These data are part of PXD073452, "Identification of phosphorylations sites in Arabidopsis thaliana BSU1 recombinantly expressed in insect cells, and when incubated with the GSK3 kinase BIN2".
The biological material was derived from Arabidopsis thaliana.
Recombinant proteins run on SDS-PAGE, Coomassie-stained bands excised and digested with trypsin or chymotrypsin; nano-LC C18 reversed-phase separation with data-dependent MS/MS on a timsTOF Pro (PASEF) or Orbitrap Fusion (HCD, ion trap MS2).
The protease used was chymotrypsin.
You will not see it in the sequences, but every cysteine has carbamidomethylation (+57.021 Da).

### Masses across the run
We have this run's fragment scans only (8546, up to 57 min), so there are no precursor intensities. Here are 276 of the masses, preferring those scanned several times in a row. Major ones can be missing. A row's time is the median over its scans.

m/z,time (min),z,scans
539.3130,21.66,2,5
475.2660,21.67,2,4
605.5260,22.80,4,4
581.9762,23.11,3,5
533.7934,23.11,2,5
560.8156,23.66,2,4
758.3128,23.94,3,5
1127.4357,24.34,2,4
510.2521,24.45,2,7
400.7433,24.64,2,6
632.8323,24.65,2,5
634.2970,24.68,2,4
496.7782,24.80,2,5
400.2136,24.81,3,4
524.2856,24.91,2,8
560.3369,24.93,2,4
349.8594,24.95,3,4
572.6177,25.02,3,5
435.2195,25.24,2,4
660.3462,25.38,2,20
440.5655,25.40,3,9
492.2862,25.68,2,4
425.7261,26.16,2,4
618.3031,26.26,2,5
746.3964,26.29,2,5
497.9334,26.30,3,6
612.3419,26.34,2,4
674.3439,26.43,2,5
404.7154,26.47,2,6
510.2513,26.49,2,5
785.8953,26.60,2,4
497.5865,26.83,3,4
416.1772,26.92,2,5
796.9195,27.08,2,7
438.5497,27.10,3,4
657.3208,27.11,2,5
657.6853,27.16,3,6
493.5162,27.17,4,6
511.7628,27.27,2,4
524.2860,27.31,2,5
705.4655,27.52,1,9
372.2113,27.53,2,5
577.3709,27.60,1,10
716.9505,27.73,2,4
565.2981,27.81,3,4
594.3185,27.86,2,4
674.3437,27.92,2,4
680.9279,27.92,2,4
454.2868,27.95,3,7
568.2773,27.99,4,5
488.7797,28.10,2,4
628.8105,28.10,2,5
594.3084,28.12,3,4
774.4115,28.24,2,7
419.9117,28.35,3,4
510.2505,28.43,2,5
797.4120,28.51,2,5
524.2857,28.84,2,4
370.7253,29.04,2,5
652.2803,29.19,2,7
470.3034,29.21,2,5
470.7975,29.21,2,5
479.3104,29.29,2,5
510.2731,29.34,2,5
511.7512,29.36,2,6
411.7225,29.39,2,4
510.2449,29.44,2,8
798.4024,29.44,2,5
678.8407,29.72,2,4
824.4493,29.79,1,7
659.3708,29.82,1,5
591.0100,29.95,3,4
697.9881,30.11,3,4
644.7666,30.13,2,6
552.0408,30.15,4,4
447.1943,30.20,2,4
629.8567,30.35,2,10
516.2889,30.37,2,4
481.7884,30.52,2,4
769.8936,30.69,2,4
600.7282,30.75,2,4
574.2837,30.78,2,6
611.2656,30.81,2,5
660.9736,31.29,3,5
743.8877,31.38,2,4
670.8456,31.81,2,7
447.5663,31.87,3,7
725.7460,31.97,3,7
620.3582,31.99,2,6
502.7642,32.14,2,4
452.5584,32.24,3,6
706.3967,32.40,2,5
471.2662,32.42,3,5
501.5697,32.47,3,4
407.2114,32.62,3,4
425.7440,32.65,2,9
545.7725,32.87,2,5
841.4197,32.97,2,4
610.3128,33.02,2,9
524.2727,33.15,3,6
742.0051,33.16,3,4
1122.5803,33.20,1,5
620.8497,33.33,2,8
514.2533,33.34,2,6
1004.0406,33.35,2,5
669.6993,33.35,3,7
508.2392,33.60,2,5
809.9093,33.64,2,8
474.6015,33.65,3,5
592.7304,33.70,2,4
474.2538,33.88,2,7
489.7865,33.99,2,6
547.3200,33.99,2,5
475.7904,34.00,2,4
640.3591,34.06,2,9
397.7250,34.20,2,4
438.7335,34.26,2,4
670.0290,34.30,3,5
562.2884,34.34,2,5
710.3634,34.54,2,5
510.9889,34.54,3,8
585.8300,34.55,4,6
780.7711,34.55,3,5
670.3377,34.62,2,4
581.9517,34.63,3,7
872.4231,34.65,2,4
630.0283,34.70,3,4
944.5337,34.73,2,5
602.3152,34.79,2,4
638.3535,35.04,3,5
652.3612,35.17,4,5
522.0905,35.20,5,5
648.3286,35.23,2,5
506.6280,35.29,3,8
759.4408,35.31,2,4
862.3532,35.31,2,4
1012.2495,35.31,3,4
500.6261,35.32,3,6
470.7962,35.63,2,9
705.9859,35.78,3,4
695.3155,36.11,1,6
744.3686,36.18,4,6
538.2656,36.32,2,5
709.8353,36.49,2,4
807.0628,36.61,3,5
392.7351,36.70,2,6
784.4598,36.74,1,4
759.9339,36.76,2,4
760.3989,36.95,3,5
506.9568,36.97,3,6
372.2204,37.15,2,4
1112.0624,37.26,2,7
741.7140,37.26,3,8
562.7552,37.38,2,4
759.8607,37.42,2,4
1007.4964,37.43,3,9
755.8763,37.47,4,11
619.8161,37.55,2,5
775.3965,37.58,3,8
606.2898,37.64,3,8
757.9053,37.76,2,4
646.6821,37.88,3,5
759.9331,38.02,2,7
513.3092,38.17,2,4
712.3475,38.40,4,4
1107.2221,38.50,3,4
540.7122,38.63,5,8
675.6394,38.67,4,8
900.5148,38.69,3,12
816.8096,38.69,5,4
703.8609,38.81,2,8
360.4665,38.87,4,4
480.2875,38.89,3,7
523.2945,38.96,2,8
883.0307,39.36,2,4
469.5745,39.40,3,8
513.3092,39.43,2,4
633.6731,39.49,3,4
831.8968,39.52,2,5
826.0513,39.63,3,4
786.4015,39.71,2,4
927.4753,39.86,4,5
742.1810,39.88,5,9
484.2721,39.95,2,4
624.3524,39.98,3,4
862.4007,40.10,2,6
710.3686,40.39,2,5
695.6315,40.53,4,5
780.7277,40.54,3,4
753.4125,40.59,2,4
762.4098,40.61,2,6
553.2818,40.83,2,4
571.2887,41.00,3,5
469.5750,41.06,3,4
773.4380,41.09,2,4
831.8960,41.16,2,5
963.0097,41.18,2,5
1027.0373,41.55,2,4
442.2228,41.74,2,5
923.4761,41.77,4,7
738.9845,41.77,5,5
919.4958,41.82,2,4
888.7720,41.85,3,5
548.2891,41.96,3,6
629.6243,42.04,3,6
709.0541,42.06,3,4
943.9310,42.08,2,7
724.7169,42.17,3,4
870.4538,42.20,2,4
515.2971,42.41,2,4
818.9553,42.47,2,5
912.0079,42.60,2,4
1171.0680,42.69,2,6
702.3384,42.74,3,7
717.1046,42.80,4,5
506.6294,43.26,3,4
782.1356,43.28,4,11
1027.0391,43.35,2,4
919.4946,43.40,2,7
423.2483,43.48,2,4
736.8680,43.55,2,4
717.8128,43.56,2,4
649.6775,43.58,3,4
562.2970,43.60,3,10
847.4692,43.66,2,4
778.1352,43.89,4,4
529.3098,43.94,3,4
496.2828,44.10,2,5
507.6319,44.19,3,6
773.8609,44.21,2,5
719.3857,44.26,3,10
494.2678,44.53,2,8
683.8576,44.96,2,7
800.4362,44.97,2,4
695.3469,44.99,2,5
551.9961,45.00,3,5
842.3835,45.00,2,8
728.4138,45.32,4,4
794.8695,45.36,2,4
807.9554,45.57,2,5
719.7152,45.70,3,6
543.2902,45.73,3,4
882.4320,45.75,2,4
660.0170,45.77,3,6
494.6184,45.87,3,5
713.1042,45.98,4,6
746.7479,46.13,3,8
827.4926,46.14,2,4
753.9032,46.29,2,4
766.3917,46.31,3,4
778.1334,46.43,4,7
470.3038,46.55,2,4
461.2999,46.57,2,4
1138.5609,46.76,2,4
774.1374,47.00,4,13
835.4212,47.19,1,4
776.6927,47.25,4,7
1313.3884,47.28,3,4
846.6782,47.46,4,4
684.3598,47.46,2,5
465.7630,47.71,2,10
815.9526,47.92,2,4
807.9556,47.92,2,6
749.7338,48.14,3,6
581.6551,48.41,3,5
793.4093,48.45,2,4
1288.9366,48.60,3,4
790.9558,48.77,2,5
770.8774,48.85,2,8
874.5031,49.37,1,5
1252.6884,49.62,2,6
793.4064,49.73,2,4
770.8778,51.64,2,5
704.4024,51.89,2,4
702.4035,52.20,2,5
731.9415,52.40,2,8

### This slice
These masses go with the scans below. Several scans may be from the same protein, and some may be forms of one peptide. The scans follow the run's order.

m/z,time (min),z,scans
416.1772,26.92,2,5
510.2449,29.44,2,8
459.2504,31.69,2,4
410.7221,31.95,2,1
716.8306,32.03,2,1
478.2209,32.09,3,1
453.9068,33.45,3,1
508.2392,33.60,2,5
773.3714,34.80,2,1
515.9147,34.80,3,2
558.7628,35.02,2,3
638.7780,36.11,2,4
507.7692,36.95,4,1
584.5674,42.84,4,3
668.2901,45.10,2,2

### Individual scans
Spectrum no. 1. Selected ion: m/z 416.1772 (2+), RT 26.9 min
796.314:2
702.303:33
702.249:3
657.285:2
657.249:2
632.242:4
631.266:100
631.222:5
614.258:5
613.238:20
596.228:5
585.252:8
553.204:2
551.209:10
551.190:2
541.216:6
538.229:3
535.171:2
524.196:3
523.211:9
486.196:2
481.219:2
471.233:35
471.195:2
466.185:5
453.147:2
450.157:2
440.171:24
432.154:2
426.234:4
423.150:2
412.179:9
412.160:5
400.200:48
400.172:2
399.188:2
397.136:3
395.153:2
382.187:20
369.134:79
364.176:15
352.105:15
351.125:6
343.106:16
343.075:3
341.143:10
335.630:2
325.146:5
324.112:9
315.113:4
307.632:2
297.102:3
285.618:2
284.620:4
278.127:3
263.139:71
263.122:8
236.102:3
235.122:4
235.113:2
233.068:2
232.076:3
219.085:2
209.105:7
Peptide: EACAHPF
Match confidence: secure
Other contenders: n/a
What each peak is: int(AH) 209.105, int(AC) 232.076, y2 263.139, b3-H2O 343.106, int(CAH) 369.134, y3-H2O 382.187, y3 400.200, b4 432.154, int(ACAH) 440.171, int(CAHP) 466.185, y4 471.233, b5-H2O 551.209, y5 631.266, y6 702.303

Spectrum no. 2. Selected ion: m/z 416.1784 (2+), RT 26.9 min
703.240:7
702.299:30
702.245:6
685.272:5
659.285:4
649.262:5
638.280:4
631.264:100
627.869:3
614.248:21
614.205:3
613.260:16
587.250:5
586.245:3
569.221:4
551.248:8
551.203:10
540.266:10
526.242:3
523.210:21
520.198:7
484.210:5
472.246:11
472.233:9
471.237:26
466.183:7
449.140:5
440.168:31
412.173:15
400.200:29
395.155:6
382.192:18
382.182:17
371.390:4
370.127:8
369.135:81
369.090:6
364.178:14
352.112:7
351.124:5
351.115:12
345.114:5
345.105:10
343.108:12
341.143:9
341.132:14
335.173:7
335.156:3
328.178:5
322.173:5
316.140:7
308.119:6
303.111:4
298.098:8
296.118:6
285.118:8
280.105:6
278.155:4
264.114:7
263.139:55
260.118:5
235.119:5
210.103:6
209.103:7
Same precursor as scan 1 and at about the same time. The peaks in common include scan 1's y2, y3, y4, y5 and y6.
Peptide: EACAHPF
Match confidence: secure
Other contenders: n/a
What each peak is: y2 263.139, int(ACA) 303.111, y5++ 316.140, b3-H2O 343.108, int(CAH) 369.135, y3 400.200, y4 471.237, b5-H2O 551.203, b5 569.221, y5 631.264, y6 702.299

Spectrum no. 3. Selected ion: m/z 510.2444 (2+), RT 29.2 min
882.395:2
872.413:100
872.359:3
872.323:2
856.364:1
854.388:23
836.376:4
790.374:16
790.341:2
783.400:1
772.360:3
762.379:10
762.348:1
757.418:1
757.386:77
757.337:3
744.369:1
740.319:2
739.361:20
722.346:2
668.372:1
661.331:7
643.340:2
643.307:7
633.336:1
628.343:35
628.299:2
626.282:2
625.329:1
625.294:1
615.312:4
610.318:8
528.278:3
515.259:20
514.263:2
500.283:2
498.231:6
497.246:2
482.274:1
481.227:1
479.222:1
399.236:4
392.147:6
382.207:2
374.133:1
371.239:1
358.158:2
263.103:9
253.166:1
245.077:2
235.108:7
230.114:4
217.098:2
Peptide: FDELREPN
Match confidence: secure
Other contenders: n/a
What each peak is: y2 230.114, a2 235.108, int(DE) 245.077, b2 263.103, b3-H2O 374.133, b3 392.147, int(ELR) 399.236, y4-H2O 497.246, y4-NH3 498.231, int(DELR) 514.263, y4 515.259, int(ELRE) 528.278, y5 628.343, a5 633.336, b5 661.331, y6 757.386, a6 762.379, b6-H2O 772.360, b6 790.374, y7 872.413

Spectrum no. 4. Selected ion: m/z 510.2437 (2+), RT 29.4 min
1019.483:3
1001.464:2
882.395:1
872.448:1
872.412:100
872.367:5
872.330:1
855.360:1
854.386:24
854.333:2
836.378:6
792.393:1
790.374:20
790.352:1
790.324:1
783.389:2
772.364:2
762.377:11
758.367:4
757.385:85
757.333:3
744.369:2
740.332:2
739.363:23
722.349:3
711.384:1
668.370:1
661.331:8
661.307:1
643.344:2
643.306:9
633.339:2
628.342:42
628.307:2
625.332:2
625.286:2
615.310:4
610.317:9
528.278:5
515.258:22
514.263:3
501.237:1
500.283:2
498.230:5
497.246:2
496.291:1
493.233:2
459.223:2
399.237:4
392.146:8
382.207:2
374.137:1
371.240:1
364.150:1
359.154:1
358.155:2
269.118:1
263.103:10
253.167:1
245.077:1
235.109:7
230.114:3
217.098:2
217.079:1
The same precursor as scan 3 and at about the same time. The peaks in common include that scan's b3, b5, b6, y2, y4, y5, y6 and y7.
Peptide: FDELREPN
Match confidence: secure
Other contenders: n/a
What each peak is: y2 230.114, a2 235.109, int(DE) 245.077, b2 263.103, y3 359.154, a3 364.150, b3-H2O 374.137, b3 392.146, int(ELR) 399.237, int(LREP) 496.291, y4-H2O 497.246, y4-NH3 498.230, precursor-H2O++ 501.237, int(DELR) 514.263, y4 515.258, int(ELRE) 528.278, y5 628.342, a5 633.339, b5 661.331, y6 757.385, a6 762.377, b6-H2O 772.364, b6 790.374, y7 872.412, precursor 1019.483

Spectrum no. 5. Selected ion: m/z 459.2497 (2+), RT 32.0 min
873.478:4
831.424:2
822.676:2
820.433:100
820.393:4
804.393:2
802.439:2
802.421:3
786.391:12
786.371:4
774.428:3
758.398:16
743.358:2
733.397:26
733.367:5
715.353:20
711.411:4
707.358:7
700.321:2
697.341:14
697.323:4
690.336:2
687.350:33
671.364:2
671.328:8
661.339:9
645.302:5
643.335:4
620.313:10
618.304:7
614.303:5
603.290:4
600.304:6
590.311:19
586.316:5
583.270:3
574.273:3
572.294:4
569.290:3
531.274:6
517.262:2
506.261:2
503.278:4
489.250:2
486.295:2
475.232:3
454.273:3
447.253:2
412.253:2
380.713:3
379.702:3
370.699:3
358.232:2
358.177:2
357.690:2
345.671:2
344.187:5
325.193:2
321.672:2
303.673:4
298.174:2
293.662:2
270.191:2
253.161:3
Peptide: PSLRCTAL
Match confidence: secure
Other contenders: n/a
What each peak is: int(LR) 270.191, b3 298.174, b6++ 358.177, b4 454.273, y5-NH3 603.290, b5 614.303, y5 620.313, b6-H2O 697.341, b6 715.353, y6 733.397, a7 758.398, b7 786.391, y7-H2O 802.421, y7 820.433

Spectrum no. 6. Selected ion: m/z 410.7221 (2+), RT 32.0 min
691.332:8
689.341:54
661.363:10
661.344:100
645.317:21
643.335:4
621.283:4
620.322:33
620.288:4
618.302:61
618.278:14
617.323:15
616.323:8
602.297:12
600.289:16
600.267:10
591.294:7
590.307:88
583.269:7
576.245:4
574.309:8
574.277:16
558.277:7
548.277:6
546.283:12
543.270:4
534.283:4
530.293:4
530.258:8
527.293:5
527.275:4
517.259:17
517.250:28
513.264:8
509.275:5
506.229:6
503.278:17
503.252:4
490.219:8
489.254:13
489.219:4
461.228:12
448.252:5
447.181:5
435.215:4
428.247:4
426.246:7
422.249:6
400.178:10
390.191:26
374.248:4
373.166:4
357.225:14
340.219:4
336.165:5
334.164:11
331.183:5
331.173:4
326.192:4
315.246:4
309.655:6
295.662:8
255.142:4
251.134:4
Relative to scan 5, this peptide measures about 97.06 Da lighter. Recurring here: scan 5's y5. Moved by the same mass, divided by the ion's charge: that scan's b4 to 357.225 (b3 here), b5 to 517.259 (b4 here), b6 to 618.302 (b5 here), b6++ to 309.655 (b5++ here), b7 to 689.341 (b6 here).
Peptide: SLRCTAL
Match confidence: secure
Other contenders: n/a
What each peak is: b5++ 309.655, b6-H2O++ 336.165, b3 357.225, b4 517.259, a5 590.307, b5-H2O 600.289, b5 618.302, y5 620.322, a6 661.344, b6 689.341

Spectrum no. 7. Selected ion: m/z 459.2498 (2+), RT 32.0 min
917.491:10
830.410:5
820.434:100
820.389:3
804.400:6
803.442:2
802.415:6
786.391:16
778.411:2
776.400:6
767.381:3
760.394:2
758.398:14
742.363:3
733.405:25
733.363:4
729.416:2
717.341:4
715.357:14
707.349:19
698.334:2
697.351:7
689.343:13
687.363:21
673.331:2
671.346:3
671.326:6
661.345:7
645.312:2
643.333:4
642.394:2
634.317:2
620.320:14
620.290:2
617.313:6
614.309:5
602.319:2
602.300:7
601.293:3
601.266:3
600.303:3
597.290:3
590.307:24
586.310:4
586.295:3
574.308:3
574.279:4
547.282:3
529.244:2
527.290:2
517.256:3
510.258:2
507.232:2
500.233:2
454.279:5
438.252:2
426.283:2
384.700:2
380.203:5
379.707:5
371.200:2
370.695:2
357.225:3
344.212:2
The same precursor as scan 5 and at about the same time. Shared peaks include scan 5's b4, b5, b6, b7, y5, y6 and y7.
Peptide: PSLRCTAL
Match confidence: secure
Other contenders: n/a
What each peak is: int(SLR) 357.225, b7-H2O++ 384.700, a4 426.283, b4 454.279, int(SLRC) 517.256, a5 586.310, b5 614.309, y5 620.320, a6 687.363, b6-H2O 697.351, b6-NH3 698.334, b6 715.357, y6 733.405, a7 758.398, b7 786.391, y7 820.434, precursor 917.491

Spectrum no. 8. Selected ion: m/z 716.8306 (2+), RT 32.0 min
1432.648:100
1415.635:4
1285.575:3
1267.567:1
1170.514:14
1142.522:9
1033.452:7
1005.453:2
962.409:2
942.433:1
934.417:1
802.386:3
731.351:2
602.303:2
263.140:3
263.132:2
Peptide: RCTALEACAHPF
Match confidence: secure
Other contenders: n/a
What each peak is: y2 263.140, b5 602.303, b6 731.351, b7 802.386, a8 934.417, b8 962.409, a9 1005.453, b9 1033.452, a10 1142.522, b10 1170.514, b11 1267.567, precursor 1432.648

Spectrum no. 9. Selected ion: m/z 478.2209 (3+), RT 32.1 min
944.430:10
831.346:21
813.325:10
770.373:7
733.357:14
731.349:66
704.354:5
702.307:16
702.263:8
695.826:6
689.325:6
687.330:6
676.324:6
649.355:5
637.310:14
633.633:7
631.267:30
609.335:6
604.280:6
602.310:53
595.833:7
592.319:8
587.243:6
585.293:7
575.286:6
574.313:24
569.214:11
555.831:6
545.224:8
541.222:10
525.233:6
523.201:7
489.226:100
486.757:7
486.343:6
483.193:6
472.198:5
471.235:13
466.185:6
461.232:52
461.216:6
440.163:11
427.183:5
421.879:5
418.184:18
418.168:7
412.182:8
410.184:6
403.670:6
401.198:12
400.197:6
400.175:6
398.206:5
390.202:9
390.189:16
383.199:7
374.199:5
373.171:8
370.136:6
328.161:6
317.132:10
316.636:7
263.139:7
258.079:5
The same neutral mass as scan 8, at another charge and at about the same time. The peaks in common include scan 8's b5, b6 and y2.
Peptide: RCTALEACAHPF
Match confidence: secure
Other contenders: n/a
What each peak is: y2 263.139, a3 390.189, b3-H2O 400.175, y3 400.197, b3 418.184, a4 461.232, int(CAHP) 466.185, y4 471.235, b4-NH3 472.198, b4 489.226, a5 574.313, b5 602.310, y5 631.267, y6 702.307, b6 731.349, y7-H2O 813.325, y7 831.346, y8 944.430

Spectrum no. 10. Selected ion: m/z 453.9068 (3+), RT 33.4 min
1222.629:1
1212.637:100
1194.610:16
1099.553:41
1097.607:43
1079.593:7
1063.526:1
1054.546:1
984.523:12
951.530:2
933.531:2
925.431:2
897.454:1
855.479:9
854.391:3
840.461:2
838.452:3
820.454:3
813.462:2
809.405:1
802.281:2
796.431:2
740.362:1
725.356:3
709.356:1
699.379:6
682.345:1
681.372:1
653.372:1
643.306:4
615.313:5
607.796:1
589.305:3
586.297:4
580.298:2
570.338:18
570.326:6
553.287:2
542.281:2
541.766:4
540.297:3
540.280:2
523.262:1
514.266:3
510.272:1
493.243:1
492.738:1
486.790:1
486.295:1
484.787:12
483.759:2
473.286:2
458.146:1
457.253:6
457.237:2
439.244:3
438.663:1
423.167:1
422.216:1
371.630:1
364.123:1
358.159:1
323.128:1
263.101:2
Against scan 3, this peptide measures about 340.22 Da heavier. Recurring here: scan 3's b2. Moved by the same mass: that scan's y2 to 570.338 (y5 here), y4 to 855.479 (y7 here), y6 to 1097.607 (y9 here), y7 to 1212.637 (y10 here).
Peptide: FDELREPNARL
Match confidence: secure
Other contenders: n/a
What each peak is: b2 263.101, int(DEL) 358.159, int(PNAR) 439.244, y4 473.286, y8++ 484.787, int(DELR) 514.266, y9-H2O++ 540.297, y5 570.338, y6-H2O 681.372, y6 699.379, y7-NH3 838.452, y7 855.479, y9-H2O 1079.593, y9 1097.607, y10 1212.637

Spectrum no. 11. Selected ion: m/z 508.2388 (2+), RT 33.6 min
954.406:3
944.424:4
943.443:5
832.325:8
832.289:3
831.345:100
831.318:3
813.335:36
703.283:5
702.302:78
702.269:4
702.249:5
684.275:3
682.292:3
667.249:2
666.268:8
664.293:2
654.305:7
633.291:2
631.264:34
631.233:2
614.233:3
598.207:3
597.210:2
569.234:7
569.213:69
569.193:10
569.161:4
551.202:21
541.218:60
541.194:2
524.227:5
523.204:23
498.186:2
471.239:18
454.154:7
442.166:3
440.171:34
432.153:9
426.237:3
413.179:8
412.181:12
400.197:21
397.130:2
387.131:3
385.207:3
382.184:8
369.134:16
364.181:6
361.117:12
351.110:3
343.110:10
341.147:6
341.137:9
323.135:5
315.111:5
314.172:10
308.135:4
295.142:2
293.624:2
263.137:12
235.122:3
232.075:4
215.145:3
Compared with scan 2, the neutral mass is about 184.12 Da heavier. The peaks in common include scan 2's y2, y3, y4, y5 and y6.
Peptide: ALEACAHPF
Match confidence: secure
Other contenders: n/a
What each peak is: int(AC) 232.075, y2 263.137, b3 314.172, int(EAC) 361.117, int(CAH) 369.134, y3-H2O 382.184, b4 385.207, y3 400.197, int(EACA) 432.153, int(ACAH) 440.171, y4 471.239, y5 631.264, y6 702.302, y7-H2O 813.335, y7 831.345, y8 944.424

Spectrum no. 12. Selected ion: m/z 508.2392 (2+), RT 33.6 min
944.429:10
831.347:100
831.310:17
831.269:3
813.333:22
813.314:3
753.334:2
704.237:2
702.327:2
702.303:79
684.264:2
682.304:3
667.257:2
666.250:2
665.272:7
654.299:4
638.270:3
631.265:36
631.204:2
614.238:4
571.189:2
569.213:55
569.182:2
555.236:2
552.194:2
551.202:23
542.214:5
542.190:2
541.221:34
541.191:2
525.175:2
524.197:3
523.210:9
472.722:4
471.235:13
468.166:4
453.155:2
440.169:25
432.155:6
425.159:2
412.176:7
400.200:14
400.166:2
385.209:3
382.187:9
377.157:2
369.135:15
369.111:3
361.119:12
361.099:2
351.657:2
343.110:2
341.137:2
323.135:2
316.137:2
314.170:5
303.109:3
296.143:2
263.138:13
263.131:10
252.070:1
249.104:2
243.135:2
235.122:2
The same precursor as scan 11 and at about the same time. The peaks in common include that scan's b4, y2, y3, y4, y5, y6, y7 and y8.
Peptide: ALEACAHPF
Match confidence: secure
Other contenders: n/a
What each peak is: int(LE) 243.135, y2 263.138, b3 314.170, y5++ 316.137, int(EAC-H2O) 343.110, y6++ 351.657, int(EAC) 361.119, int(CAH) 369.135, y3-H2O 382.187, b4 385.209, y3 400.200, int(EACA) 432.155, int(ACAH) 440.169, y4 471.235, y8++ 472.722, y5 631.265, y6 702.303, b7 753.334, y7-H2O 813.333, y7 831.347, y8 944.429

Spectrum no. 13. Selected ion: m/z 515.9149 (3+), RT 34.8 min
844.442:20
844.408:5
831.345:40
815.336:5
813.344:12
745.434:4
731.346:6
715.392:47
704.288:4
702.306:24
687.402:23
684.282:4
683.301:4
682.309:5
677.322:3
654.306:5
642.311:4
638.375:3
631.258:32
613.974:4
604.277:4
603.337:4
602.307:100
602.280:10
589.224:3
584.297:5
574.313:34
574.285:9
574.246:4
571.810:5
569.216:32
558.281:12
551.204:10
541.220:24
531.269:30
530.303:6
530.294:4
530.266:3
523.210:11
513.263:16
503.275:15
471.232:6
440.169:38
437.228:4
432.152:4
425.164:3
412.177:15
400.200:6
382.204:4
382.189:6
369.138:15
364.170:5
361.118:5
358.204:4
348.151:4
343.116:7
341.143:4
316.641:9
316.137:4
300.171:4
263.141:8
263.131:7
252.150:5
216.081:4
Against scan 8, this peptide measures about 113.08 Da heavier. The peaks in common include scan 8's y2. Shifted by that mass: that scan's b5 to 715.392 (b6 here), b6 to 844.442 (b7 here).
Peptide: LRCTALEACAHPF
Match confidence: secure
Other contenders: n/a
What each peak is: y2 263.141, y5++ 316.137, b6++ 358.204, int(EAC) 361.118, y3-H2O 382.189, y3 400.200, int(EACA) 432.152, int(ACAH) 440.169, y4 471.232, a4 503.275, b4-H2O 513.263, b4 531.269, a5 574.313, b5-H2O 584.297, b5 602.307, y5 631.258, b11++ 642.311, b12-NH3++ 682.309, a6 687.402, y6 702.306, b6 715.392, y7-H2O 813.344, y7 831.345, b7 844.442

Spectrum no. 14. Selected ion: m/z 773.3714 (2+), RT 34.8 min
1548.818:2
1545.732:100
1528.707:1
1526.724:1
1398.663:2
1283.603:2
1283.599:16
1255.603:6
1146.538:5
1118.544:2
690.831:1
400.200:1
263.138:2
Against scan 8, the neutral mass is about 113.08 Da heavier. Recurring here: that scan's y2. Shifted by that mass: that scan's b9 to 1146.538 (b10 here), b10 to 1283.599 (b11 here).
Peptide: LRCTALEACAHPF
Match confidence: probable
Other contenders: n/a
What each peak is: y2 263.138, y3 400.200, b12++ 690.831, a10 1118.544, b10 1146.538, a11 1255.603, b11 1283.599, precursor 1545.732

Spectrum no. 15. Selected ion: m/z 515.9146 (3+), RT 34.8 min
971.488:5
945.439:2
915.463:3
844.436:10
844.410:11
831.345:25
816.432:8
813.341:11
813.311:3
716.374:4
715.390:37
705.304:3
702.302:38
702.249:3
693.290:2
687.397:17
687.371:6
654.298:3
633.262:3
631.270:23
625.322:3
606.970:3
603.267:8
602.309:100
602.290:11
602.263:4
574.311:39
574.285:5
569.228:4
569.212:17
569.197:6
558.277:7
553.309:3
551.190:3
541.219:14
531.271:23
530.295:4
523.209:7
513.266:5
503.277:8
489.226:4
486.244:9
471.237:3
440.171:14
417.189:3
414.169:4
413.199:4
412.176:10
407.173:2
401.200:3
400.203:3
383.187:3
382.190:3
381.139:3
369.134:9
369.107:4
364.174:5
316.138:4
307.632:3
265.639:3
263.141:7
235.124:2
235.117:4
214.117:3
Same precursor as scan 13 and at about the same time. Shared peaks include scan 13's b7, y2, y3, y4, y5, y5++, y6 and y7.
Peptide: LRCTALEACAHPF
Match confidence: secure
Other contenders: n/a
What each peak is: y2 263.141, y5++ 316.138, int(CAH) 369.134, y3-H2O 382.190, y3 400.203, y7-H2O++ 407.173, b3-NH3 413.199, int(ACAH) 440.171, y4 471.237, int(RCTA) 489.226, a4 503.277, b4-H2O 513.266, b4 531.271, a5 574.311, b5 602.309, y5 631.270, a6 687.397, y6 702.302, b6 715.390, y7-H2O 813.341, y7 831.345, b7 844.436, b8 915.463

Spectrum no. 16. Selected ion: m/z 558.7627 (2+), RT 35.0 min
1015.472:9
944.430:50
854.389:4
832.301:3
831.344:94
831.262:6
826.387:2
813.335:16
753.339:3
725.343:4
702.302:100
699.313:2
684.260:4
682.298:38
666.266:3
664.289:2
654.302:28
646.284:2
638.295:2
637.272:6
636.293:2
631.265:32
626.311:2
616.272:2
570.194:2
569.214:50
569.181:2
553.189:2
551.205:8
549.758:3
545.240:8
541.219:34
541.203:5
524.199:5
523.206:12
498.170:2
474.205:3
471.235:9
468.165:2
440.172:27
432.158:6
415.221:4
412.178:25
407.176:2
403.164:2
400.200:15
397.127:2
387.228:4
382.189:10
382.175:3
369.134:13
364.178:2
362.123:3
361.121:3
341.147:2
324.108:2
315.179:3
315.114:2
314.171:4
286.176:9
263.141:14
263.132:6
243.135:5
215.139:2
Against scan 12, this peptide measures about 101.05 Da heavier. Recurring here: that scan's y2, y3, y4, y5, y6, y7 and y8. Shifted by that mass: scan 12's b3 to 415.221 (b4 here), b7 to 854.389 (b8 here).
Peptide: TALEACAHPF
Match confidence: secure
Other contenders: n/a
What each peak is: int(LE-CO) 215.139, int(LE) 243.135, y2 263.141, b3 286.176, int(ALE) 314.171, int(EAC) 361.121, int(CAH) 369.134, y3-H2O 382.189, y3 400.200, y7-H2O++ 407.176, b4 415.221, int(EACA) 432.158, int(ACAH) 440.172, y4 471.235, int(LEAC) 474.205, precursor-H2O++ 549.758, y5 631.265, b6 646.284, b7-H2O 699.313, y6 702.302, y7-H2O 813.335, a8 826.387, y7 831.344, b8 854.389, y8 944.430, y9 1015.472

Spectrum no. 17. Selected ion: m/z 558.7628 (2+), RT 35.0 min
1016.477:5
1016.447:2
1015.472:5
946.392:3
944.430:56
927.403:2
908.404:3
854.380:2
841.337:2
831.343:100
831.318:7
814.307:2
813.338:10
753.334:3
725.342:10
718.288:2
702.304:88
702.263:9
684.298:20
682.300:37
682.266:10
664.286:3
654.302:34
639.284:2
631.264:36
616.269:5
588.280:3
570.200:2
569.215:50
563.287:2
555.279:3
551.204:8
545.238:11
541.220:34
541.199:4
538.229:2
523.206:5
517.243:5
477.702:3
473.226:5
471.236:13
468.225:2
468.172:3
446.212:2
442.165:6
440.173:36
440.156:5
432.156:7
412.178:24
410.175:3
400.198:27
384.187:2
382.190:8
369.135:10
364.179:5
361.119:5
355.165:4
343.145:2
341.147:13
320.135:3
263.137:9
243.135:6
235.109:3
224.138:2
Same precursor as scan 16 and at about the same time. Recurring here: that scan's y2, y3, y4, y5, y6, y7, y8 and y9.
Peptide: TALEACAHPF
Match confidence: secure
Other contenders: n/a
What each peak is: int(LE) 243.135, y2 263.137, int(EAC) 361.119, int(CAH) 369.135, y3-H2O 382.190, y3 400.198, int(EACA) 432.156, int(ACAH) 440.173, y4 471.236, y5 631.264, y6 702.304, y7-H2O 813.338, y7 831.343, b8 854.380, y8 944.430, y9 1015.472, y9 isotope 1016.477

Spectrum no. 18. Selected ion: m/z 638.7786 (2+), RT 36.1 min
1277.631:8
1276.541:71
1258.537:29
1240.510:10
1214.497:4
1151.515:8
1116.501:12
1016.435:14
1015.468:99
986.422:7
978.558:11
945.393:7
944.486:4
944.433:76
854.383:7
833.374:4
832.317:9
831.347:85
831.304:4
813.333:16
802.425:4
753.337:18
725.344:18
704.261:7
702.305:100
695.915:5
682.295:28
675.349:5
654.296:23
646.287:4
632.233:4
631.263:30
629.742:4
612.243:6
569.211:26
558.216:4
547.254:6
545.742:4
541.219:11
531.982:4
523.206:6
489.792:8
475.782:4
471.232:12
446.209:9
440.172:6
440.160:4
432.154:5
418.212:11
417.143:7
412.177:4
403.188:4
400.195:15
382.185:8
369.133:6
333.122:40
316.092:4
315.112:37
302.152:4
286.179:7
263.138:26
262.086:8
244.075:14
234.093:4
Compared with scan 9, the neutral mass is about 156.10 Da lighter. Recurring here: scan 9's y2, y3, y4, y5, y6, y7 and y8. Shifted by that mass: that scan's b3 to 262.086 (b2 here), b4 to 333.122 (b3 here), b5 to 446.209 (b4 here).
Peptide: CTALEACAHPF
Match confidence: secure
Other contenders: n/a
What each peak is: a2 234.093, b2-H2O 244.075, b2 262.086, y2 263.138, int(TAL) 286.179, b3-H2O 315.112, b3 333.122, int(CAH) 369.133, y3-H2O 382.185, y3 400.195, a4 418.212, int(EACA) 432.154, int(ACAH) 440.172, b4 446.209, y4 471.232, y5 631.263, b6 646.287, y6 702.305, y7-H2O 813.333, y7 831.347, y8 944.433, y9 1015.468, y10 1116.501, precursor 1276.541

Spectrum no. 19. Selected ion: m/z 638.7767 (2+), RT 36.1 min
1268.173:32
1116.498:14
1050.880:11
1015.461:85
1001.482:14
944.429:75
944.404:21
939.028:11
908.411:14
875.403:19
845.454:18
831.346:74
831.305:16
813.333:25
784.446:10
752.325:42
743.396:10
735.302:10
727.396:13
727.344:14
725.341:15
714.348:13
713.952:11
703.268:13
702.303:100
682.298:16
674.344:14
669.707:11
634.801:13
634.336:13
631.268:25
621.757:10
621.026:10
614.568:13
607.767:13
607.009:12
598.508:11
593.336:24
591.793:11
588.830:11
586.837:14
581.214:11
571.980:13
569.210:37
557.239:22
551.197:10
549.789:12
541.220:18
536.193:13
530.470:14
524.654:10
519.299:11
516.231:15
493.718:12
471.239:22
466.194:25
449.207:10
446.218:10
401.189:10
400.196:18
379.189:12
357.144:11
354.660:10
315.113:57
The same precursor as scan 18 and at about the same time. The peaks in common include scan 18's y3, y4, y5, y6, y7, y8, y9 and y10.
Peptide: CTALEACAHPF
Match confidence: secure
Other contenders: n/a
What each peak is: b3-H2O 315.113, y3 400.196, y4 471.239, b5-H2O 557.239, y5 631.268, y6 702.303, y7-H2O 813.333, y7 831.346, y8 944.429, y9 1015.461, y10 1116.498

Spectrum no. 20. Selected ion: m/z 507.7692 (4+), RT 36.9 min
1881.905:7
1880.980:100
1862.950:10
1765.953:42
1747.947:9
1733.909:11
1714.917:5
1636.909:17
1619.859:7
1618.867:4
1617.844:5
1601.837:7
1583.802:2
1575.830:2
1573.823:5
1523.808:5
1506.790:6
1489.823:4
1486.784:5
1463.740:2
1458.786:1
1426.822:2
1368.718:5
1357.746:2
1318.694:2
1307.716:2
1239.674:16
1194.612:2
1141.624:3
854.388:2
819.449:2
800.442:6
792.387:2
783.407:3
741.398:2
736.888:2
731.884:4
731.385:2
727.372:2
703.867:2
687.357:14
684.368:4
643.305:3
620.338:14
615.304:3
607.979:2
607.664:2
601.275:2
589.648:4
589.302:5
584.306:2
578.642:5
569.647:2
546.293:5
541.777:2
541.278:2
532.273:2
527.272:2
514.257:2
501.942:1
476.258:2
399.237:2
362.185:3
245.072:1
Relative to scan 10, this peptide measures about 668.35 Da heavier. Moved by the same mass: that scan's y4 to 1141.624 (y10 here), y7 to 1523.808 (y13 here), y9 to 1765.953 (y15 here), y10 to 1880.980 (y16 here).
Peptide: FDELREPNARLPNGRPF
Match confidence: secure
Other contenders: n/a
What each peak is: int(ELR) 399.237, y4 476.258, b15+++ 589.302, y12++ 684.368, y6 687.357, y7-NH3 783.407, y7 800.442, y10 1141.624, y13-NH3 1506.790, y13 1523.808, y14-H2O 1618.867, y14-NH3 1619.859, y14 1636.909, y15-H2O 1747.947, y15 1765.953, b16 1862.950, y16 1880.980

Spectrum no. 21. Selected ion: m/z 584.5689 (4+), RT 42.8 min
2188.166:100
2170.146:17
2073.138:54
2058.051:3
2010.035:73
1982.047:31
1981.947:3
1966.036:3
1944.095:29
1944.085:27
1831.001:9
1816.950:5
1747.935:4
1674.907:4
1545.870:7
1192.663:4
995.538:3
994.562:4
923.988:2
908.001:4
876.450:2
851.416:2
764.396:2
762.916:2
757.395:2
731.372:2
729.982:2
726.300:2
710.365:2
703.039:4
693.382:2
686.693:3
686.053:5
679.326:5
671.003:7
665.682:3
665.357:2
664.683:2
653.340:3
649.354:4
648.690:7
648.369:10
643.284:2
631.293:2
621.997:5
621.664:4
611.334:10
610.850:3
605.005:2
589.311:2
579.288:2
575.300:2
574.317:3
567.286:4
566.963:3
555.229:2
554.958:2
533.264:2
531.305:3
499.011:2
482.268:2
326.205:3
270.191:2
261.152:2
Relative to scan 20, the neutral mass is about 307.20 Da heavier. Shared peaks include that scan's b15+++. Shifted by that mass: scan 20's y6 to 994.562 (y9 here), y13 to 1831.001 (y16 here), y14 to 1944.095 (y17 here), y15 to 2073.138 (y18 here), y16 to 2188.166 (y19 here).
Peptide: FDELREPNARLPNGRPFPPL
Match confidence: probable
Other contenders: n/a
What each peak is: int(LR) 270.191, y3 326.205, b15+++ 589.311, b16+++ 621.664, b16+++ isotope 621.997, y17+++ 648.690, b18+++ 703.039, y9 994.562, y14 1545.870, y15 1674.907, y16 1831.001, y17 1944.095, a17 1982.047, b17 2010.035, y18 2073.138, y19-H2O 2170.146, y19 2188.166

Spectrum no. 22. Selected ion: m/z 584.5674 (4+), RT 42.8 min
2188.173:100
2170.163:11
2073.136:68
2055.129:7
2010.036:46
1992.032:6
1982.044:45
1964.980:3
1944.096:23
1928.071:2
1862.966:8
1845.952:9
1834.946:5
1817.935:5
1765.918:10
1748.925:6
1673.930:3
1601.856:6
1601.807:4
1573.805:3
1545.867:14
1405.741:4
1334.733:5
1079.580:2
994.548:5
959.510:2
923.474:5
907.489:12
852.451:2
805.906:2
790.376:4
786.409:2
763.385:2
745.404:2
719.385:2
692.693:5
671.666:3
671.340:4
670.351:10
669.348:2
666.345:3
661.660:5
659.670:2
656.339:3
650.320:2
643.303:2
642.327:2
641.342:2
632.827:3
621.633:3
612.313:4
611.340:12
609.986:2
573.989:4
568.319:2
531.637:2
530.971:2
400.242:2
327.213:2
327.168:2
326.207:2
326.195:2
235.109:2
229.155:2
The same precursor as scan 21 and at about the same time. Recurring here: scan 21's b17, y3, y9, y14, y17, y18 and y19.
Peptide: FDELREPNARLPNGRPFPPL
Match confidence: probable
Other contenders: n/a
What each peak is: y2 229.155, a2 235.109, y3 326.207, int(PNGRPF) 669.348, b6 790.376, y16-NH3++ 907.489, b16-NH3++ 923.474, y9 994.548, y14 1545.867, b15 1765.918, b16-NH3 1845.952, b16 1862.966, y17 1944.096, a17 1982.044, b17-H2O 1992.032, b17 2010.036, y18-H2O 2055.129, y18 2073.136, y19-H2O 2170.163, y19 2188.173

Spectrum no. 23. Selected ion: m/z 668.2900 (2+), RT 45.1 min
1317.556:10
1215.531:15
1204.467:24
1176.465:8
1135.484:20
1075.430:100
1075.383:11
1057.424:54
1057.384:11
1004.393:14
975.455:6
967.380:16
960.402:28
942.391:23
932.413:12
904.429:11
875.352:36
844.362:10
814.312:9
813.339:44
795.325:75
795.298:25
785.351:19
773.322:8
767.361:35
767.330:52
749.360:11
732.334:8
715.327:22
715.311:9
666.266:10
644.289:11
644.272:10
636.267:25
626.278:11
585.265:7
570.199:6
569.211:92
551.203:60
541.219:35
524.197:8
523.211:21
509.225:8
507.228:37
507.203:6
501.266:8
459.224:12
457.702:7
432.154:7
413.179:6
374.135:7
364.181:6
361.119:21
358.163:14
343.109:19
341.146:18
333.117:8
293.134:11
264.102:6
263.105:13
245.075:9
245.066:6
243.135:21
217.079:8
Relative to scan 2, the neutral mass is about 504.22 Da heavier. Recurring here: that scan's b5. Moved by the same mass: that scan's y2 to 767.361 (y6 here), y3 to 904.429 (y7 here), y4 to 975.455 (y8 here), y5 to 1135.484 (y9 here).
Peptide: EACAHPFFDEL
Match confidence: secure
Other contenders: n/a
What each peak is: y2-H2O 243.135, int(DE) 245.075, int(FD) 263.105, a3 333.117, b3-H2O 343.109, y3-H2O 358.163, b3 361.119, b4 432.154, a5 541.219, b5-H2O 551.203, b5 569.211, int(PFFDE) 636.267, b6 666.266, y6 767.361, b7-H2O 795.325, b7 813.339, y7 904.429, a8 932.413, b8-H2O 942.391, b8 960.402, y8 975.455, b9-H2O 1057.424, b9 1075.430, y9 1135.484, b10 1204.467

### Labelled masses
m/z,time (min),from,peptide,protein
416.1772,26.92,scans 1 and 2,EACAHPF,ASK7 (or a close relative)
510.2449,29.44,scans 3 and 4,FDELREPN,ASK7
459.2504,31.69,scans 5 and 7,PSLRCTAL,ASK7 (or a close relative)
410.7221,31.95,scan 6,SLRCTAL,ASK7 (or a close relative)
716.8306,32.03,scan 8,RCTALEACAHPF,ASK7 (or a close relative)
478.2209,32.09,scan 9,RCTALEACAHPF,ASK7 (or a close relative)
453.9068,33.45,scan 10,FDELREPNARL,ASK7
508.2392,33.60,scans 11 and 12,ALEACAHPF,ASK7 (or a close relative)
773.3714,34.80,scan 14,LRCTALEACAHPF,ASK7 (or a close relative)
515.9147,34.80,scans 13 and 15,LRCTALEACAHPF,ASK7 (or a close relative)
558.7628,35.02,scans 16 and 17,TALEACAHPF,ASK7 (or a close relative)
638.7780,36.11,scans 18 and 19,CTALEACAHPF,ASK7 (or a close relative)
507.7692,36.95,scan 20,FDELREPNARLPNGRPF,ASK7
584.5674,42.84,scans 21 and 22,FDELREPNARLPNGRPFPPL,ASK7
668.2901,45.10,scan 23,EACAHPFFDEL,ASK7

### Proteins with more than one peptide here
- Scans 1, 2, 3, 4, 5, 6, 7, 8, 9, 10, 11, 12, 13, 14, 15, 16, 17, 18, 19, 20, 21, 22 and 23: 13 peptides of Shaggy-related protein kinase eta (ASK7, Q39011). These scans cover residues 309-343 of its 380 residues. 8 of the peptides could also come from a close relative.